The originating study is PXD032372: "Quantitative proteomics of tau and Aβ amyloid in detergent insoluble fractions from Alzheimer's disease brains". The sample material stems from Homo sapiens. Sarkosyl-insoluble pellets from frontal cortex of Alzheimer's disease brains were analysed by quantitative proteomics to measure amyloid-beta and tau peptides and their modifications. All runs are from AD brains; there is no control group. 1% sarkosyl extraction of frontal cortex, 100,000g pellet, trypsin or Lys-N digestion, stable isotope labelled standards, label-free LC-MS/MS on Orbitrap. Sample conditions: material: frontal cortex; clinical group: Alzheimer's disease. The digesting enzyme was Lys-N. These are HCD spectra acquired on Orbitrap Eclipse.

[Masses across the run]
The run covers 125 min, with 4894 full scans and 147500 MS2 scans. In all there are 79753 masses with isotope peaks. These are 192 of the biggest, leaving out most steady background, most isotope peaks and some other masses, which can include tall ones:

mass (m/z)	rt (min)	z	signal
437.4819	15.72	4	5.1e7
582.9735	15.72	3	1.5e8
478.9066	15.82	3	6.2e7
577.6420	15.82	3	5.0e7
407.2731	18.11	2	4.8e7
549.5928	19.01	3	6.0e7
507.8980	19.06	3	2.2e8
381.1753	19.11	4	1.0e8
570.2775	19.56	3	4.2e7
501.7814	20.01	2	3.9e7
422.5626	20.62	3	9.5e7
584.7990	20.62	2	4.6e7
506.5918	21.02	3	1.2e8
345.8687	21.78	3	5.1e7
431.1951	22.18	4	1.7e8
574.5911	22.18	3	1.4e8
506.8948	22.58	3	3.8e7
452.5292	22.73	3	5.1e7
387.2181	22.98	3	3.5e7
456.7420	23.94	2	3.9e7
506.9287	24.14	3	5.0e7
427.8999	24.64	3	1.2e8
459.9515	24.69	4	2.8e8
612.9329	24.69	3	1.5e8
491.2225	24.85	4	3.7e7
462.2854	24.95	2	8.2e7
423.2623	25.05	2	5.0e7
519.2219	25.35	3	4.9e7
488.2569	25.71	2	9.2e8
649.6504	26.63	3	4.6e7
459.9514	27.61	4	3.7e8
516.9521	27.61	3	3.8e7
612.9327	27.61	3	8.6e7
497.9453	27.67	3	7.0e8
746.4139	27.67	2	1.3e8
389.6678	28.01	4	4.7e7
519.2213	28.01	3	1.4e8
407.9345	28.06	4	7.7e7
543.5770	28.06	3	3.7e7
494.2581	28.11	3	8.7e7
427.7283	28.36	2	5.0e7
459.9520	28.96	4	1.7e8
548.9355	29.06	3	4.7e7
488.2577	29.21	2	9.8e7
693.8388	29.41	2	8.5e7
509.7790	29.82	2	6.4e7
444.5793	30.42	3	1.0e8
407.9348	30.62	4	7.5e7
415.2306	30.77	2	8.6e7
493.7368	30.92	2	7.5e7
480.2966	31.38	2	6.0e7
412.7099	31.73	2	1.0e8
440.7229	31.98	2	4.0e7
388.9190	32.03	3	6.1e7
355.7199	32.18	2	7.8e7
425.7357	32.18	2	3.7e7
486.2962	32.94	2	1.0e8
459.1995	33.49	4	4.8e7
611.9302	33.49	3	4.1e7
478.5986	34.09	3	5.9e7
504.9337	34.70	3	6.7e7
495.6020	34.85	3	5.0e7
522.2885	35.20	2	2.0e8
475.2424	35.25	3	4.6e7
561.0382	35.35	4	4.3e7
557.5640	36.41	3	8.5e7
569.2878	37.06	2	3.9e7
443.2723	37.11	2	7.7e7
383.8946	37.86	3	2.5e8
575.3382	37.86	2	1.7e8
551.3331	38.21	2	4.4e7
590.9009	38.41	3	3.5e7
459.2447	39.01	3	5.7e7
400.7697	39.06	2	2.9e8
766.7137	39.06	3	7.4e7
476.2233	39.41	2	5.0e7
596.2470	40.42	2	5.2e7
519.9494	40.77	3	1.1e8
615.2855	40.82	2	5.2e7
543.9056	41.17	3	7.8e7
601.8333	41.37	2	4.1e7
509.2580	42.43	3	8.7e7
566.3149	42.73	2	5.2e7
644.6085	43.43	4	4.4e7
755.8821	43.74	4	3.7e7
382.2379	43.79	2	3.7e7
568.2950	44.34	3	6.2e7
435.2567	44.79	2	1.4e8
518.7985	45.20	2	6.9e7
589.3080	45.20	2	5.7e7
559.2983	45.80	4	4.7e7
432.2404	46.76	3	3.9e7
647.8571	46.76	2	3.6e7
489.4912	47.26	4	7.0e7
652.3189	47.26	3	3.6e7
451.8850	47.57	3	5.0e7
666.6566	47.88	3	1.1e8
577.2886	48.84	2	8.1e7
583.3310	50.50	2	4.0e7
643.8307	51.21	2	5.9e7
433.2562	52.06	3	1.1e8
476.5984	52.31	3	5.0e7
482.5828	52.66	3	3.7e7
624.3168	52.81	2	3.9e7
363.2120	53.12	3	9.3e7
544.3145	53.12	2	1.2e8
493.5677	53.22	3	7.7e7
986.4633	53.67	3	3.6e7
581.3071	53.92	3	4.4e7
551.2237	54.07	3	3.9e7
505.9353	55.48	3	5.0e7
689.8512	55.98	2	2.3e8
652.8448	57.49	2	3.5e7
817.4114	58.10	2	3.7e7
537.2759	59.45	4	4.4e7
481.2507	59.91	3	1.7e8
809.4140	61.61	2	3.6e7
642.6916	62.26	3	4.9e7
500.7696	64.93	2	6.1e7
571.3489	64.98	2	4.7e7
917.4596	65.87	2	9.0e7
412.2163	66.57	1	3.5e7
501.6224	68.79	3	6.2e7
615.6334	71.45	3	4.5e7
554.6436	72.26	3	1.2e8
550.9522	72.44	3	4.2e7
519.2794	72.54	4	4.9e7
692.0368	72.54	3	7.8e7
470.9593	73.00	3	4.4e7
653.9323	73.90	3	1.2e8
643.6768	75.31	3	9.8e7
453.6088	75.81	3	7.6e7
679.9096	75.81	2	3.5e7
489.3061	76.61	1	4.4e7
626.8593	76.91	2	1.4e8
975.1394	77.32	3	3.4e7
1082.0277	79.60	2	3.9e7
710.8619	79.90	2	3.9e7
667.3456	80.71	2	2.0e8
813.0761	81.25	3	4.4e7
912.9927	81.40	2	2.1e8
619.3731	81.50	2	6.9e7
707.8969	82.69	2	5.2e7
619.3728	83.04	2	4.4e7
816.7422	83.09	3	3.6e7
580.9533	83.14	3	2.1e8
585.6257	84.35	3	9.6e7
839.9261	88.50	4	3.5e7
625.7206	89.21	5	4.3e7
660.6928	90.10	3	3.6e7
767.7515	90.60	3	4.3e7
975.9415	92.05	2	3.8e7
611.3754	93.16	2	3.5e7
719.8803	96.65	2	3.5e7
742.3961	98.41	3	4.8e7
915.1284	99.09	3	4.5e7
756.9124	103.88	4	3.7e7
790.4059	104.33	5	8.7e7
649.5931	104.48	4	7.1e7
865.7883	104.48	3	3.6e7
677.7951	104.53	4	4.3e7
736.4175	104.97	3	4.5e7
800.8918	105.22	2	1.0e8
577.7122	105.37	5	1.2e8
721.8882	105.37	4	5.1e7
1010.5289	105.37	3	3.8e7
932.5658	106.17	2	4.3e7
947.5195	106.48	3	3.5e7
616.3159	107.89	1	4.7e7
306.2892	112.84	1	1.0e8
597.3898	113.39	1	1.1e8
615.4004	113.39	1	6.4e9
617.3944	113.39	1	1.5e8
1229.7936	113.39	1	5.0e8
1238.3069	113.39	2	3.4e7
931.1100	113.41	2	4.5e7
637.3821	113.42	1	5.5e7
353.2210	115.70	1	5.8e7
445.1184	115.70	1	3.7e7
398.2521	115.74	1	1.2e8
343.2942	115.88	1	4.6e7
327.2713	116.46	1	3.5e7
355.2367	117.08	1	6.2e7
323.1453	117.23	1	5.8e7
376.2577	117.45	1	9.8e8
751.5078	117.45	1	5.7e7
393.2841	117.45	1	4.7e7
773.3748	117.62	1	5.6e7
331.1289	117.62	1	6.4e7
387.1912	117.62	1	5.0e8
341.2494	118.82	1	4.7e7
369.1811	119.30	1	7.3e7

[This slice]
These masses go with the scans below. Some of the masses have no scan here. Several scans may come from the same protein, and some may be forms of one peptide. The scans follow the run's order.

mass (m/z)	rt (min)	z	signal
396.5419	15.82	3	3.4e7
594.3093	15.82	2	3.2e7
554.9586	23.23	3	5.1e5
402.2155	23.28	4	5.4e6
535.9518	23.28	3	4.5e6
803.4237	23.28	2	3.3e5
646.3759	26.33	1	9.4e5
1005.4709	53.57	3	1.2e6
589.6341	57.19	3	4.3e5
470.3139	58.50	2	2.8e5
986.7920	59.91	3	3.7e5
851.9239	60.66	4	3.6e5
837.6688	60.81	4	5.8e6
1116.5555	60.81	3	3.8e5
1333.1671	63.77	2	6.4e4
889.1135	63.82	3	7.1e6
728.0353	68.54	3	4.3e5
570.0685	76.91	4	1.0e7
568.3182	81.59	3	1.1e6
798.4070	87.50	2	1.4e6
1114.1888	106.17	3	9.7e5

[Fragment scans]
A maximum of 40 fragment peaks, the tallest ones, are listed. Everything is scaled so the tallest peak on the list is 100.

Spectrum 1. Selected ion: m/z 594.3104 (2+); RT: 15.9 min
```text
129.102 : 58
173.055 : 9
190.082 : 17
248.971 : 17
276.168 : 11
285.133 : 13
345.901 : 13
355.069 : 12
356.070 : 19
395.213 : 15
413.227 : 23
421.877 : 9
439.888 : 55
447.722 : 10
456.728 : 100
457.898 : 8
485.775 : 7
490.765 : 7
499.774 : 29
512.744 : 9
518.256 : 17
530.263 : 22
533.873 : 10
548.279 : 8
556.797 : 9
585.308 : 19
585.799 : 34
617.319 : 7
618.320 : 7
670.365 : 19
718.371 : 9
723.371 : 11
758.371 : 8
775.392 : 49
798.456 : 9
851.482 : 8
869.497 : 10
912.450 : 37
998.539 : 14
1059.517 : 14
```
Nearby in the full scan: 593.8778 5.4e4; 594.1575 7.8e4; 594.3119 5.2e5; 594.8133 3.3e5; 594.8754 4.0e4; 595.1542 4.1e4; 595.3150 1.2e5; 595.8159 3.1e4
Annotation: 190.082 y2 +NG, 518.256 y5 +KAE, 617.319 y6 +V, 718.371 y7 +T, 775.392 y8 +G, 912.450 y9 +H, 456.728 y9++, 1059.517 y10 +F, 530.263 y10++, 276.168 b2 +KF, 413.227 b3 +H, 670.365 b6 +GTV, 798.456 b7 +K, 869.497 b8 +A, 998.539 b9 +E, 499.774 b9++, 556.797 b10++ +N, 173.055 y2-NH3, 758.371 y8-NH3, 447.722 y9-H2O++, 395.213 b3-H2O, 851.482 b8-H2O, 490.765 b9-H2O++, 548.279 b10-NH3++, 585.308 precursor-H2O++, 585.799 precursor-NH3++, 285.133 internal FH
Matches:
1. KFHGTVKAENG - 99%

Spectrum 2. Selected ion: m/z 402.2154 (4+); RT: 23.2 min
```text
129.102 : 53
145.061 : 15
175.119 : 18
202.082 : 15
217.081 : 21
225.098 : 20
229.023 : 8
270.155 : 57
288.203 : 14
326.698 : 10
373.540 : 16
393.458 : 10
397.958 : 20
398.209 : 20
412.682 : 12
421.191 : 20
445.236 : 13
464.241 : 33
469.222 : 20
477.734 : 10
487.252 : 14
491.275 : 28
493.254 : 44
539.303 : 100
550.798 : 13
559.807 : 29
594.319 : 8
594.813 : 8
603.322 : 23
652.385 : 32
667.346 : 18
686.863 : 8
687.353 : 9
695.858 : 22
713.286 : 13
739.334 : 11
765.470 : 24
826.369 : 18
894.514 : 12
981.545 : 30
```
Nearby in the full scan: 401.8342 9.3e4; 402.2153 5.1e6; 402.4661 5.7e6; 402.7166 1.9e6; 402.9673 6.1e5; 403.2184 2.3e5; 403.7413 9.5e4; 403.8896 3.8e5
Annotation: 175.119 y1 +R, 288.203 y2 +L, 539.303 y4 +HN, 270.155 y4++, 652.385 y5 +I, 326.698 y5++, 765.470 y6 +L, 894.514 y7 +E, 981.545 y8 +S, 491.275 y8++, 559.807 y9++ +H, 373.540 y9+++, 603.322 y10++ +S, 667.346 y12++ +GA, 445.236 y12+++, 695.858 y13++ +G, 464.241 y13+++, 493.254 y14+++ +S, 421.191 b9++, 477.734 b10++ +L, 550.798 y9-H2O++, 594.319 y10-H2O++, 594.813 y10-NH3++, 686.863 y13-H2O++, 687.353 y13-NH3++, 412.682 b9-NH3++, 469.222 b10-NH3++, 397.958 precursor-NH3++++, 145.061 internal SG, 202.082 internal SGG, 217.081 internal SE, 225.098 internal SH, 398.209 precursor-NH3++++ iso1
Matches:
1. KSGGASHSELIHNLR - 99%

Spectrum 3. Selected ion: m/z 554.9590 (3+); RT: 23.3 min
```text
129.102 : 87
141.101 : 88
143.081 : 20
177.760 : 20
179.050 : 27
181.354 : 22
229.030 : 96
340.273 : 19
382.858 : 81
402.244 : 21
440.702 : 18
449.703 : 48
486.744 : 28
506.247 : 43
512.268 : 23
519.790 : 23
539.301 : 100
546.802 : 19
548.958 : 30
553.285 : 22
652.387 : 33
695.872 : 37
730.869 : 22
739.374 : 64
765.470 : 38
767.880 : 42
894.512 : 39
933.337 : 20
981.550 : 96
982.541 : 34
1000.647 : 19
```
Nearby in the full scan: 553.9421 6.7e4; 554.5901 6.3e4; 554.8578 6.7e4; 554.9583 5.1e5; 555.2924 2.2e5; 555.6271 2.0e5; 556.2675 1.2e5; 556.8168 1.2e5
Annotation: 402.244 y3 +NLR, 539.301 y4 +H, 652.387 y5 +I, 765.470 y6 +L, 894.512 y7 +E, 981.550 y8 +S, 695.872 y12++, 767.880 y14++ +SG, 449.703 b9++, 506.247 b10++ +L, 440.702 b9-H2O++, 548.958 precursor-H2O+++
Matches:
1. KSGGASH[+57.0215]SELIHNLR - 45%
2. [+57.0215]-KSGGASHSELIHNLR - 20%
3. K[+57.0215]SGGASHSELIHNLR - 5%

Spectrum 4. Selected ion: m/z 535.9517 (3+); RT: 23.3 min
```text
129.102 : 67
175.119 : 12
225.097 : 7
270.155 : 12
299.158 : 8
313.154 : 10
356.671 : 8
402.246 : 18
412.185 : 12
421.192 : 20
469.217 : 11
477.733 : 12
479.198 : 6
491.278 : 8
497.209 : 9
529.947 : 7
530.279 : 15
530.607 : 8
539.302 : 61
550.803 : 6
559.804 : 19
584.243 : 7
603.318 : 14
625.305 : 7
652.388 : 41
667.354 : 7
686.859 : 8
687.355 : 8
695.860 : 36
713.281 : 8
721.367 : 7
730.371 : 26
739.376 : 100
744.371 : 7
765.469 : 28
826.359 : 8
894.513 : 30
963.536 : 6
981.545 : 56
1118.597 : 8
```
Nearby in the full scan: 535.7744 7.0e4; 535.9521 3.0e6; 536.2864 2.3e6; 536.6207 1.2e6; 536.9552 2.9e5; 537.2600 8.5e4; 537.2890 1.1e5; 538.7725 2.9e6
Same neutral mass as scan 2, at another charge and at about the same time. Recurring here: scan 2's y6, y7, y8, y8++, y9++, y10++, y12++ and y13++.
Annotation: 175.119 y1 +R, 402.246 y3 +NL, 539.302 y4 +H, 270.155 y4++, 652.388 y5 +I, 765.469 y6 +L, 894.513 y7 +E, 981.545 y8 +S, 491.278 y8++, 1118.597 y9 +H, 559.804 y9++, 603.318 y10++ +S, 667.354 y12++ +GA, 695.860 y13++ +G, 739.376 y14++ +S, 625.305 b7, 313.154 b7++, 356.671 b8++ +S, 421.192 b9++ +E, 477.733 b10++ +L, 963.536 y8-H2O, 550.803 y9-H2O++, 686.859 y13-H2O++, 687.355 y13-NH3++, 730.371 y14-H2O++, 412.185 b9-H2O++, 469.217 b10-NH3++, 529.947 precursor-H2O+++, 530.279 precursor-NH3+++, 225.097 internal SH
Matches:
1. KSGGASHSELIHNLR - 99%

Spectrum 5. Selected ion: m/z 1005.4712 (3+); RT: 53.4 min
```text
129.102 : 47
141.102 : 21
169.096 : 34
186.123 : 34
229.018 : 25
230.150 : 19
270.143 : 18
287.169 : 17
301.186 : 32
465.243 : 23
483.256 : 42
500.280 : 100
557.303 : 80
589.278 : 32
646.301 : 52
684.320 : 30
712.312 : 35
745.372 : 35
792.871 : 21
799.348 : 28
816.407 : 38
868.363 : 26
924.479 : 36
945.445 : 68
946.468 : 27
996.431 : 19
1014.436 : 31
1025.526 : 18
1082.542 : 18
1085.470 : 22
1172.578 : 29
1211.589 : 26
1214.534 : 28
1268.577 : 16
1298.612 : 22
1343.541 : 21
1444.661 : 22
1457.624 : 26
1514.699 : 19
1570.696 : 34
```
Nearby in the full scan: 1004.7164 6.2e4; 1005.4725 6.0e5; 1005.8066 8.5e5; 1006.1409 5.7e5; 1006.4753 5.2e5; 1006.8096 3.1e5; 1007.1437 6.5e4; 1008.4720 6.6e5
Annotation: 646.301 y5, 745.372 y6 +V, 816.407 y7 +A, 945.445 y8 +E, 1172.578 y10 +NI, 301.186 b3 +KAT, 500.280 b5 +AQ, 924.479 b9, 1025.526 b10 +T, 1082.542 b11 +G, 1211.589 b12 +E, 1298.612 b13 +S, 792.871 b16++ +SQA, 483.256 b5-NH3, 684.320 b14-H2O++, 287.169 internal TK[+57.0215]
Matches:
1. KATAQPPTETGESSQAEENIEAVDETK[+57.0215]P - 25%
2. KATAQPPTETGESSQAEENIEAVD[+57.0215]ETKP - 5%
3. KATAQPPTETGESSQAEENIEAVDE[+57.0215]TKP - 5%

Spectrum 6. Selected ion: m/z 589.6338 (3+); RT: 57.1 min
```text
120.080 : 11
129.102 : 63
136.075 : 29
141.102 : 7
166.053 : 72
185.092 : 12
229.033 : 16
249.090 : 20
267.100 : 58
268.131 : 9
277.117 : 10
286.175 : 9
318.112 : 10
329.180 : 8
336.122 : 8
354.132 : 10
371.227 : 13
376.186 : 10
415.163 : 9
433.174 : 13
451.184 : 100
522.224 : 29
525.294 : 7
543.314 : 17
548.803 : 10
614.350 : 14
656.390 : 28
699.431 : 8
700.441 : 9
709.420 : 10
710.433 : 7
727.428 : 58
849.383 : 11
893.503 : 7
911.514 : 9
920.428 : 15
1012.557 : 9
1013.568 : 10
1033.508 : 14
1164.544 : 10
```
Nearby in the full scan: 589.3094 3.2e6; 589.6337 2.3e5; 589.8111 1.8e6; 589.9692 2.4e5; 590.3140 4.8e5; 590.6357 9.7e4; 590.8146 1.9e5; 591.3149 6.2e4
Annotation: 849.383 y7, 920.428 y8 +A, 1033.508 y9 +L, 1164.544 y10 +M, 120.080 immonium F, 136.075 immonium Y
Matches:
1. KVFEVMLATDRSHYA - 90%
Probably co-isolated: KEITALAPSTM[+15.9949]/2 at m/z 589.31, with 166.053 y1, 267.100 y2, 354.132 y3, 371.227 b3, 451.184 y4, 522.224 y5, 543.314 b5, 911.514 b9

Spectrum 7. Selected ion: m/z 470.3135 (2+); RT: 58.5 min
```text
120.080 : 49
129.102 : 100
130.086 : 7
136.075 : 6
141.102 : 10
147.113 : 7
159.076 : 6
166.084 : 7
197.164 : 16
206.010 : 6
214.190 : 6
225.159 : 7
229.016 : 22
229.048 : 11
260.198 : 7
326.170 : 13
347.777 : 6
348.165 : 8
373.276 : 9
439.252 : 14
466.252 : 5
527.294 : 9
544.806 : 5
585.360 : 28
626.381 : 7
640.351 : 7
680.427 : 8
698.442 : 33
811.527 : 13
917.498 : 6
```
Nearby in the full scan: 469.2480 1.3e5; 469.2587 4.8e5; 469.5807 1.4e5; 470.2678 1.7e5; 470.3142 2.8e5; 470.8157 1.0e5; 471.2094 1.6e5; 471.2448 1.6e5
Annotation: 260.198 y2 +KL, 585.360 y5 +PVE, 698.442 y6 +I, 811.527 y7 +I, 680.427 b6, 225.159 b2-NH3, 214.190 a2, 326.170 internal PVE, 439.252 internal IPVE
Matches:
1. KIIPVEKL - 50%
2. KILPDILK - 40%

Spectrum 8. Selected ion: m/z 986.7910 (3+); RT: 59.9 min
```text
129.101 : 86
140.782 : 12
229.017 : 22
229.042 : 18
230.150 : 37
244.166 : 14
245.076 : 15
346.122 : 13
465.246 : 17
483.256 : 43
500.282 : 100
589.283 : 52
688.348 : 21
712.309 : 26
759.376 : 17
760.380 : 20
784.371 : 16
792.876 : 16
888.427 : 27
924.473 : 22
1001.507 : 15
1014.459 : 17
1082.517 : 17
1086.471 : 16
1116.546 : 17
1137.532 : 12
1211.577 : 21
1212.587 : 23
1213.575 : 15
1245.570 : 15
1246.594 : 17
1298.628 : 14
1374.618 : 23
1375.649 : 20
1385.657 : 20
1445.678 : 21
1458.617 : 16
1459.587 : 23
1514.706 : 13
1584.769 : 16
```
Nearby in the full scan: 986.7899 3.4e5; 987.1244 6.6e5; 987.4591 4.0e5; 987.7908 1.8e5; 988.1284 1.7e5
Annotation: 244.166 y2 +KP, 589.283 y5 +DET, 688.348 y6 +V, 759.376 y7 +A, 888.427 y8 +E, 1001.507 y9 +I, 1116.546 y10 +N[+0.9840], 1245.570 y11 +E, 1374.618 y12 +E, 1445.678 y13 +A, 500.282 b5, 924.473 b9, 1211.577 b12 +TGE, 1298.628 b13 +S, 1385.657 b14 +S, 1584.769 b16 +QA, 792.876 b16++, 483.256 b5-NH3, 784.371 b16-NH3++, 230.150 internal TK, 245.076 internal EN[+0.9840], 346.122 internal DET, 1212.587 b12 iso1
Matches:
1. KATAQPPTETGESSQAEEN[+0.9840]IEAVDETKP - 98%

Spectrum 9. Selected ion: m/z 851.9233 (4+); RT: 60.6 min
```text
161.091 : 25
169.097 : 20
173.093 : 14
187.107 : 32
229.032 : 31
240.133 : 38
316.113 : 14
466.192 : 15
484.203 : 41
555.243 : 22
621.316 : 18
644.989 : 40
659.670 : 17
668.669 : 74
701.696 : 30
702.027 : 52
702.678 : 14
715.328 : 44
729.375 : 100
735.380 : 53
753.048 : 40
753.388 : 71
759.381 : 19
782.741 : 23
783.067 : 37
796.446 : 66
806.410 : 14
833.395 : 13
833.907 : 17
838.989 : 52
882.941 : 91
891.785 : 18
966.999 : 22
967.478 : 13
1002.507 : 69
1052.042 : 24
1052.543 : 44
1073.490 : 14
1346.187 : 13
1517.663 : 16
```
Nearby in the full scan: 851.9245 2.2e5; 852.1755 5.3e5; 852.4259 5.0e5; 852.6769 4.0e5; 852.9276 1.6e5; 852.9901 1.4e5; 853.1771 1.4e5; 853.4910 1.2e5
Annotation: 161.091 y2 +AA, 715.328 y8, 833.395 b15++, 882.941 b16++ +V, 621.316 b17+++ +P, 966.999 b18++ +A, 644.989 b18+++, 1002.507 b19++ +A, 668.669 b19+++, 1052.042 b20++ +V, 701.696 b20+++, 735.380 b21+++ +T, 782.741 b23+++ +AA, 806.410 b24+++ +A, 240.133 b2-NH3, 484.203 b4-NH3, 555.243 b5-NH3, 169.097 internal AP, 173.093 internal TA, 316.113 internal AED, 702.027 b20+++ iso1, 1052.543 b20++ iso1
Matches:
1. K[+57.0215]AEDAPAKEEPKQADVPAAVTAAAATTPAAEDAAA - 15%
2. KAED[+57.0215]APAKEEPKQADVPAAVTAAAATTPAAEDAAA - 5%
3. KAE[+57.0215]DAPAKEEPKQADVPAAVTAAAATTPAAEDAAA - 5%
4. [+57.0215]-KAEDAPAKEEPKQADVPAAVTAAAATTPAAEDAAA - 5%

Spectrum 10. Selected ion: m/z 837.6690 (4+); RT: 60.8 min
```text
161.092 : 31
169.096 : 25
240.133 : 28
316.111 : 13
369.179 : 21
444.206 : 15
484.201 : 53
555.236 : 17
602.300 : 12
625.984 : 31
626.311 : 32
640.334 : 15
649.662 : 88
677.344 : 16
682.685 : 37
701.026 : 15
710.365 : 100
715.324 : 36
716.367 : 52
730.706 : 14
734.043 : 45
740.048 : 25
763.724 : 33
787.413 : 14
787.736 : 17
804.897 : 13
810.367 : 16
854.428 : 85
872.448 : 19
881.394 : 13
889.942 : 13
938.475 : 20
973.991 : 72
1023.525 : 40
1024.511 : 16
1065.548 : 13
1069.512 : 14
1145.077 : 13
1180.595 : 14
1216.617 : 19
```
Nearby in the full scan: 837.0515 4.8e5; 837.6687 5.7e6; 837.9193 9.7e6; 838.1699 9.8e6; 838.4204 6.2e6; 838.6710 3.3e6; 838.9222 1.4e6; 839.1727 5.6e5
Annotation: 161.092 y2 +AA, 715.324 y8, 444.206 b4, 1069.512 b10, 804.897 b15++, 854.428 b16++ +V, 602.300 b17+++ +P, 938.475 b18++ +A, 625.984 b18+++, 973.991 b19++ +A, 649.662 b19+++, 1023.525 b20++ +V, 682.685 b20+++, 716.367 b21+++ +T, 740.048 b22+++ +A, 1145.077 b23++ +A, 763.724 b23+++, 1180.595 b24++ +A, 169.096 internal AP, 240.133 internal APA, 316.111 internal AED, 484.201 internal PAAED, 555.236 internal PAAEDA
Matches:
1. KAEDAPAKEEPKQADVPAAVTAAAATTPAAEDAAA - 90%

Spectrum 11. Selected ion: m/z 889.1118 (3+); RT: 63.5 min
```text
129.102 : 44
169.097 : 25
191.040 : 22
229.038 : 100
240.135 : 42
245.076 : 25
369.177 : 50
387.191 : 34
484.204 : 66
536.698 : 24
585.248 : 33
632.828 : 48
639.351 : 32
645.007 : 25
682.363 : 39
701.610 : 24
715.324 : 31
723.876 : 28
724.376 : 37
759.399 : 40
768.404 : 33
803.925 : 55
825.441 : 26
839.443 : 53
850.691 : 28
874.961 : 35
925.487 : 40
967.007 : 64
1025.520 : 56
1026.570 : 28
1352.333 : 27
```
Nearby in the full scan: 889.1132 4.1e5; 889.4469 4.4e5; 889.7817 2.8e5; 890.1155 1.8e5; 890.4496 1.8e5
Relative to scan 10, this peptide measures about 682.33 Da lighter. The peaks in common include scan 10's y8. Shifted by that mass, divided by the ion's charge: scan 10's b19++ to 632.828 (b12++ here), b20++ to 682.363 (b13++ here), b23++ to 803.925 (b16++ here), b24++ to 839.443 (b17++ here).
Annotation: 715.324 y8, 387.191 b3 +KEE, 1025.520 b9, 632.828 b12++ +PAA, 682.363 b13++ +V, 768.404 b15++ +TA, 803.925 b16++ +A, 839.443 b17++ +A, 874.961 b18++ +A, 925.487 b19++ +T, 240.135 b2-H2O, 369.177 b3-H2O, 723.876 b14-H2O++, 724.376 b14-NH3++, 759.399 b15-H2O++, 967.007 b20-H2O++, 169.097 internal PA, 245.076 internal ED, 484.204 internal PAAED
Matches:
1. KEEPKQADVPAAVTAAAATTPAAEDAAA - 90%

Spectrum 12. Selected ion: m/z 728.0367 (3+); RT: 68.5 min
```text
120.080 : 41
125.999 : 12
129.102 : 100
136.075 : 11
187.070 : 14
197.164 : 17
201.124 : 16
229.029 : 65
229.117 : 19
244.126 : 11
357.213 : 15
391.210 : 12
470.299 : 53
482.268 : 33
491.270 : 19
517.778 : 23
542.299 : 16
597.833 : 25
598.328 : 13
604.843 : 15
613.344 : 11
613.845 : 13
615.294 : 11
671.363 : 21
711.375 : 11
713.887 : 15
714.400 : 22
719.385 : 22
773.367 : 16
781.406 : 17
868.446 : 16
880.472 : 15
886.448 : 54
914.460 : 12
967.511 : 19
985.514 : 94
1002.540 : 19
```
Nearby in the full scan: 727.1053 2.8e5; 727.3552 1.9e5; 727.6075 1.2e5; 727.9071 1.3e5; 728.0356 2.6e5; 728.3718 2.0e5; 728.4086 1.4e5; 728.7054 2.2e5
Compared with scan 11, the neutral mass is about 483.23 Da lighter. Moved by the same mass, divided by the ion's charge: that scan's b9 to 542.299 (b5 here), b12++ to 391.210 (b8++ here), b17++ to 597.833 (b13++ here).
Annotation: 542.299 b5, 781.406 b8 +PAA, 391.210 b8++, 880.472 b9 +V, 491.270 b10++ +T, 597.833 b13++ +AAA, 120.080 b2-H2O++, 482.268 b10-H2O++, 517.778 b11-H2O++, 244.126 internal TAA
Matches:
1. KQADVPAAVTAAAATTPAAEDAAA - 60%

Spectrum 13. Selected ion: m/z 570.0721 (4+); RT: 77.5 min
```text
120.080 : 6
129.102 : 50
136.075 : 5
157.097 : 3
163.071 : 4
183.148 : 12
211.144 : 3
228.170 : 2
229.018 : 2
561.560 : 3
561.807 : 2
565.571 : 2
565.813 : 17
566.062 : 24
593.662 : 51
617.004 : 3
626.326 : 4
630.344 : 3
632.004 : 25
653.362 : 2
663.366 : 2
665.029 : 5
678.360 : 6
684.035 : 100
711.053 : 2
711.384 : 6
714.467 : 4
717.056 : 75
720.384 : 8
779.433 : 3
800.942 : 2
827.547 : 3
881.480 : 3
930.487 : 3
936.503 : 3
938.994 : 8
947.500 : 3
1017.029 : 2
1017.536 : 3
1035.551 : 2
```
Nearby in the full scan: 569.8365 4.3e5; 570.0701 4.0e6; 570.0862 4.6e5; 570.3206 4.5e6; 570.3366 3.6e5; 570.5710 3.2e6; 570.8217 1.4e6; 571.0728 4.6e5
Annotation: 163.071 y2 +SG, 1035.551 y10, 593.662 y17+++, 228.170 b2 +KV, 1017.536 y10-H2O, 779.433 y15-NH3++, 881.480 y17-NH3++, 211.144 b2-NH3, 565.571 precursor-NH3++++, 120.080 immonium F
Matches:
1. KVGVNGFGRIGRLVTRAAFNSG selected as M+1 - 45%
2. KVGVN[+0.9840]GFGRIGRLVTRAAFNSG - 15%

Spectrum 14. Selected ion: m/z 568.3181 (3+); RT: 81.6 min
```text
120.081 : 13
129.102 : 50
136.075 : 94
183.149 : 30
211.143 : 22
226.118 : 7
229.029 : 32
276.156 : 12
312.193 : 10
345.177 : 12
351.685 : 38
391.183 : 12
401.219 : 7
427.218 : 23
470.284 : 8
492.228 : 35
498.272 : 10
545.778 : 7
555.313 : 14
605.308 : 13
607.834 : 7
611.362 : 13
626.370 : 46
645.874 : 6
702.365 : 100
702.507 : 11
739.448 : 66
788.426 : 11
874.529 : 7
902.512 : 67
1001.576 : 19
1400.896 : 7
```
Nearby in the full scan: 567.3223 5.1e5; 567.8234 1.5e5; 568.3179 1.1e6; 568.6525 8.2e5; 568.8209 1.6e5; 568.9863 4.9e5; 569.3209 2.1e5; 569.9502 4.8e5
Annotation: 276.156 y2 +KE, 391.183 y3 +D, 492.228 y4 +T, 605.308 y5 +L, 702.365 y6 +P, 351.685 y6++, 401.219 y7++ +V, 470.284 b4, 626.370 b6 +GV, 739.448 b7 +I, 902.512 b8 +Y, 1001.576 b9 +V, 183.149 internal PL-CO, 211.143 internal PL, 312.193 internal PLT, 345.177 internal TDK, 427.218 internal PLTD, 498.272 internal PLMGV, 555.313 internal PLTDK, 136.075 immonium Y
Matches:
1. KPLMGVIYVPLTDKE - 99%

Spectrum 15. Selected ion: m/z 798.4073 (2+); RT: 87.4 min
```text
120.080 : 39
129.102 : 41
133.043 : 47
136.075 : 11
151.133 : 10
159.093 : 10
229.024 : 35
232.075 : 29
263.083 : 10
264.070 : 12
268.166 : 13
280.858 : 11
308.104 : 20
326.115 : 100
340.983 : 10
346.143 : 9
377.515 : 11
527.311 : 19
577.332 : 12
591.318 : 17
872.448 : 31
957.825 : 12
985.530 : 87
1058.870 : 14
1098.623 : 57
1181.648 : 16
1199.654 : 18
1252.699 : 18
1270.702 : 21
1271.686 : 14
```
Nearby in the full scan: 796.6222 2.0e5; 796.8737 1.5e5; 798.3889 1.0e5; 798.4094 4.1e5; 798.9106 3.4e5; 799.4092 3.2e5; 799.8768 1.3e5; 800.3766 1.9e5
Annotation: 326.115 y2 +C[+57.0215]F, 527.311 b5, 872.448 b10, 985.530 b11 +I, 1098.623 b12 +L, 1199.654 b13 +T, 1270.702 b14 +A, 308.104 y2-H2O, 1181.648 b13-H2O, 1252.699 b14-H2O, 232.075 internal AC[+57.0215], 120.080 immonium F, 133.043 immonium C(cam)
Matches:
1. KALDVGSGSGILTAC[+57.0215]F - 90%

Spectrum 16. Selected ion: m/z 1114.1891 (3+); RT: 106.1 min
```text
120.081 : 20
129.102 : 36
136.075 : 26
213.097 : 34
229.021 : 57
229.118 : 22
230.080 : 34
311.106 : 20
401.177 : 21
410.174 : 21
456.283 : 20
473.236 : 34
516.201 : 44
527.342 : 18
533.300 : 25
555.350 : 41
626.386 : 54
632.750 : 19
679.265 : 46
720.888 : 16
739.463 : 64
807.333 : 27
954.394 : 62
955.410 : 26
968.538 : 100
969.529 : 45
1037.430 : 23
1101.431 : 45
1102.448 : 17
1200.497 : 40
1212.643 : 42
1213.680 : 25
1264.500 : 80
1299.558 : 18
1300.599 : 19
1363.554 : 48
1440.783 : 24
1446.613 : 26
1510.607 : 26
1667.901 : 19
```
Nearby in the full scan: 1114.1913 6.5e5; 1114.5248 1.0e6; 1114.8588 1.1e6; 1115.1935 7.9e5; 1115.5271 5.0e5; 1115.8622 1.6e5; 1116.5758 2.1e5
Annotation: 213.097 y2 +HG, 401.177 y4 +ST, 516.201 y5 +D, 679.265 y6 +Y, 807.333 y7 +Q, 954.394 y8 +F, 1101.431 y9 +M[+15.9949], 1264.500 y10 +Y, 632.750 y10++, 1363.554 y11 +V, 1510.607 y12 +M[+15.9949], 456.283 b4, 555.350 b5 +V, 626.386 b6 +A, 739.463 b7 +I, 968.538 b9 +ND, 533.300 b10++ +P, 1212.643 b11 +F, 1440.783 b13 +ID, 720.888 b13++, 1667.901 b15 +LN, 1037.430 y9-CH4SO, 1200.497 y10-CH4SO, 1299.558 y11-CH4SO, 229.118 internal DI, 311.106 internal YM[+15.9949], 410.174 internal YM[+15.9949]V, 473.236 internal DPFI, 120.081 immonium F, 136.075 immonium Y
Matches:
1. KVDIVAINDPFIDLNYM[+15.9949]VYM[+15.9949]FQYDSTHG - 99%

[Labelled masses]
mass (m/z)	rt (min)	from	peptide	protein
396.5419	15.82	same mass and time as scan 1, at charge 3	KFHGTVKAENG	GAPDH
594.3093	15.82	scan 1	KFHGTVKAENG	GAPDH
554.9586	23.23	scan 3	KSGGASH[+57.0215]SELIHNLR (only a guess)	PCMT1, if the peptide is right
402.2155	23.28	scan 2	KSGGASHSELIHNLR	PCMT1
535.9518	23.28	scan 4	KSGGASHSELIHNLR	PCMT1
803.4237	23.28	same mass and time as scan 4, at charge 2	KSGGASHSELIHNLR	PCMT1
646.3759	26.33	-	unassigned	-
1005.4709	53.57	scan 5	KATAQPPTETGESSQAEENIEAVDETK[+57.0215]P (only a guess)	GAP43, if the peptide is right
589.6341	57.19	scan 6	KVFEVMLATDRSHYA	PCMT1
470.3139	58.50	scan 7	KIIPVEKL (only a guess)	-
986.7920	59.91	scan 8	KATAQPPTETGESSQAEEN[+0.9840]IEAVDETKP	GAP43
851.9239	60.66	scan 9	K[+57.0215]AEDAPAKEEPKQADVPAAVTAAAATTPAAEDAAA (only a guess)	GAP43, if the peptide is right
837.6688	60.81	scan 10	KAEDAPAKEEPKQADVPAAVTAAAATTPAAEDAAA	GAP43
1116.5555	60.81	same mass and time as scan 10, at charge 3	KAEDAPAKEEPKQADVPAAVTAAAATTPAAEDAAA	GAP43
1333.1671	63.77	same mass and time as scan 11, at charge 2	KEEPKQADVPAAVTAAAATTPAAEDAAA	GAP43
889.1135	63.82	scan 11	KEEPKQADVPAAVTAAAATTPAAEDAAA	GAP43
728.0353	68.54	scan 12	KQADVPAAVTAAAATTPAAEDAAA (uncertain)	GAP43, if the peptide is right
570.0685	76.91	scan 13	KVGVNGFGRIGRLVTRAAFNSG selected as M+1 (only a guess)	GAPDH, if the peptide is right
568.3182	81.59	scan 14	KPLMGVIYVPLTDKE	PCMT1
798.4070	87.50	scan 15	KALDVGSGSGILTAC[+57.0215]F	PCMT1
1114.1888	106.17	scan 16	KVDIVAINDPFIDLNYM[+15.9949]VYM[+15.9949]FQYDSTHG	GAPDH

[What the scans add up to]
- Scans 1 and 16: 2 peptides of Glyceraldehyde-3-phosphate dehydrogenase (GAPDH, P04406). These scans cover residues 27-65 of its 335 residues. Scan 13 may belong here too.
- Scans 2, 4, 6, 14 and 15: 4 peptides of Protein-L-isoaspartate(D-aspartate) O-methyltransferase (PCMT1, P22061). These scans cover residues 4-18, 27-41, 81-96 and 206-220 of its 227 residues. Scan 3 may belong here too.
- Scans 8, 10 and 11: 3 peptides of Neuromodulin (GAP43, P17677). These scans cover residues 155-217 of its 238 residues. Scans 5, 9 and 12 may belong here too.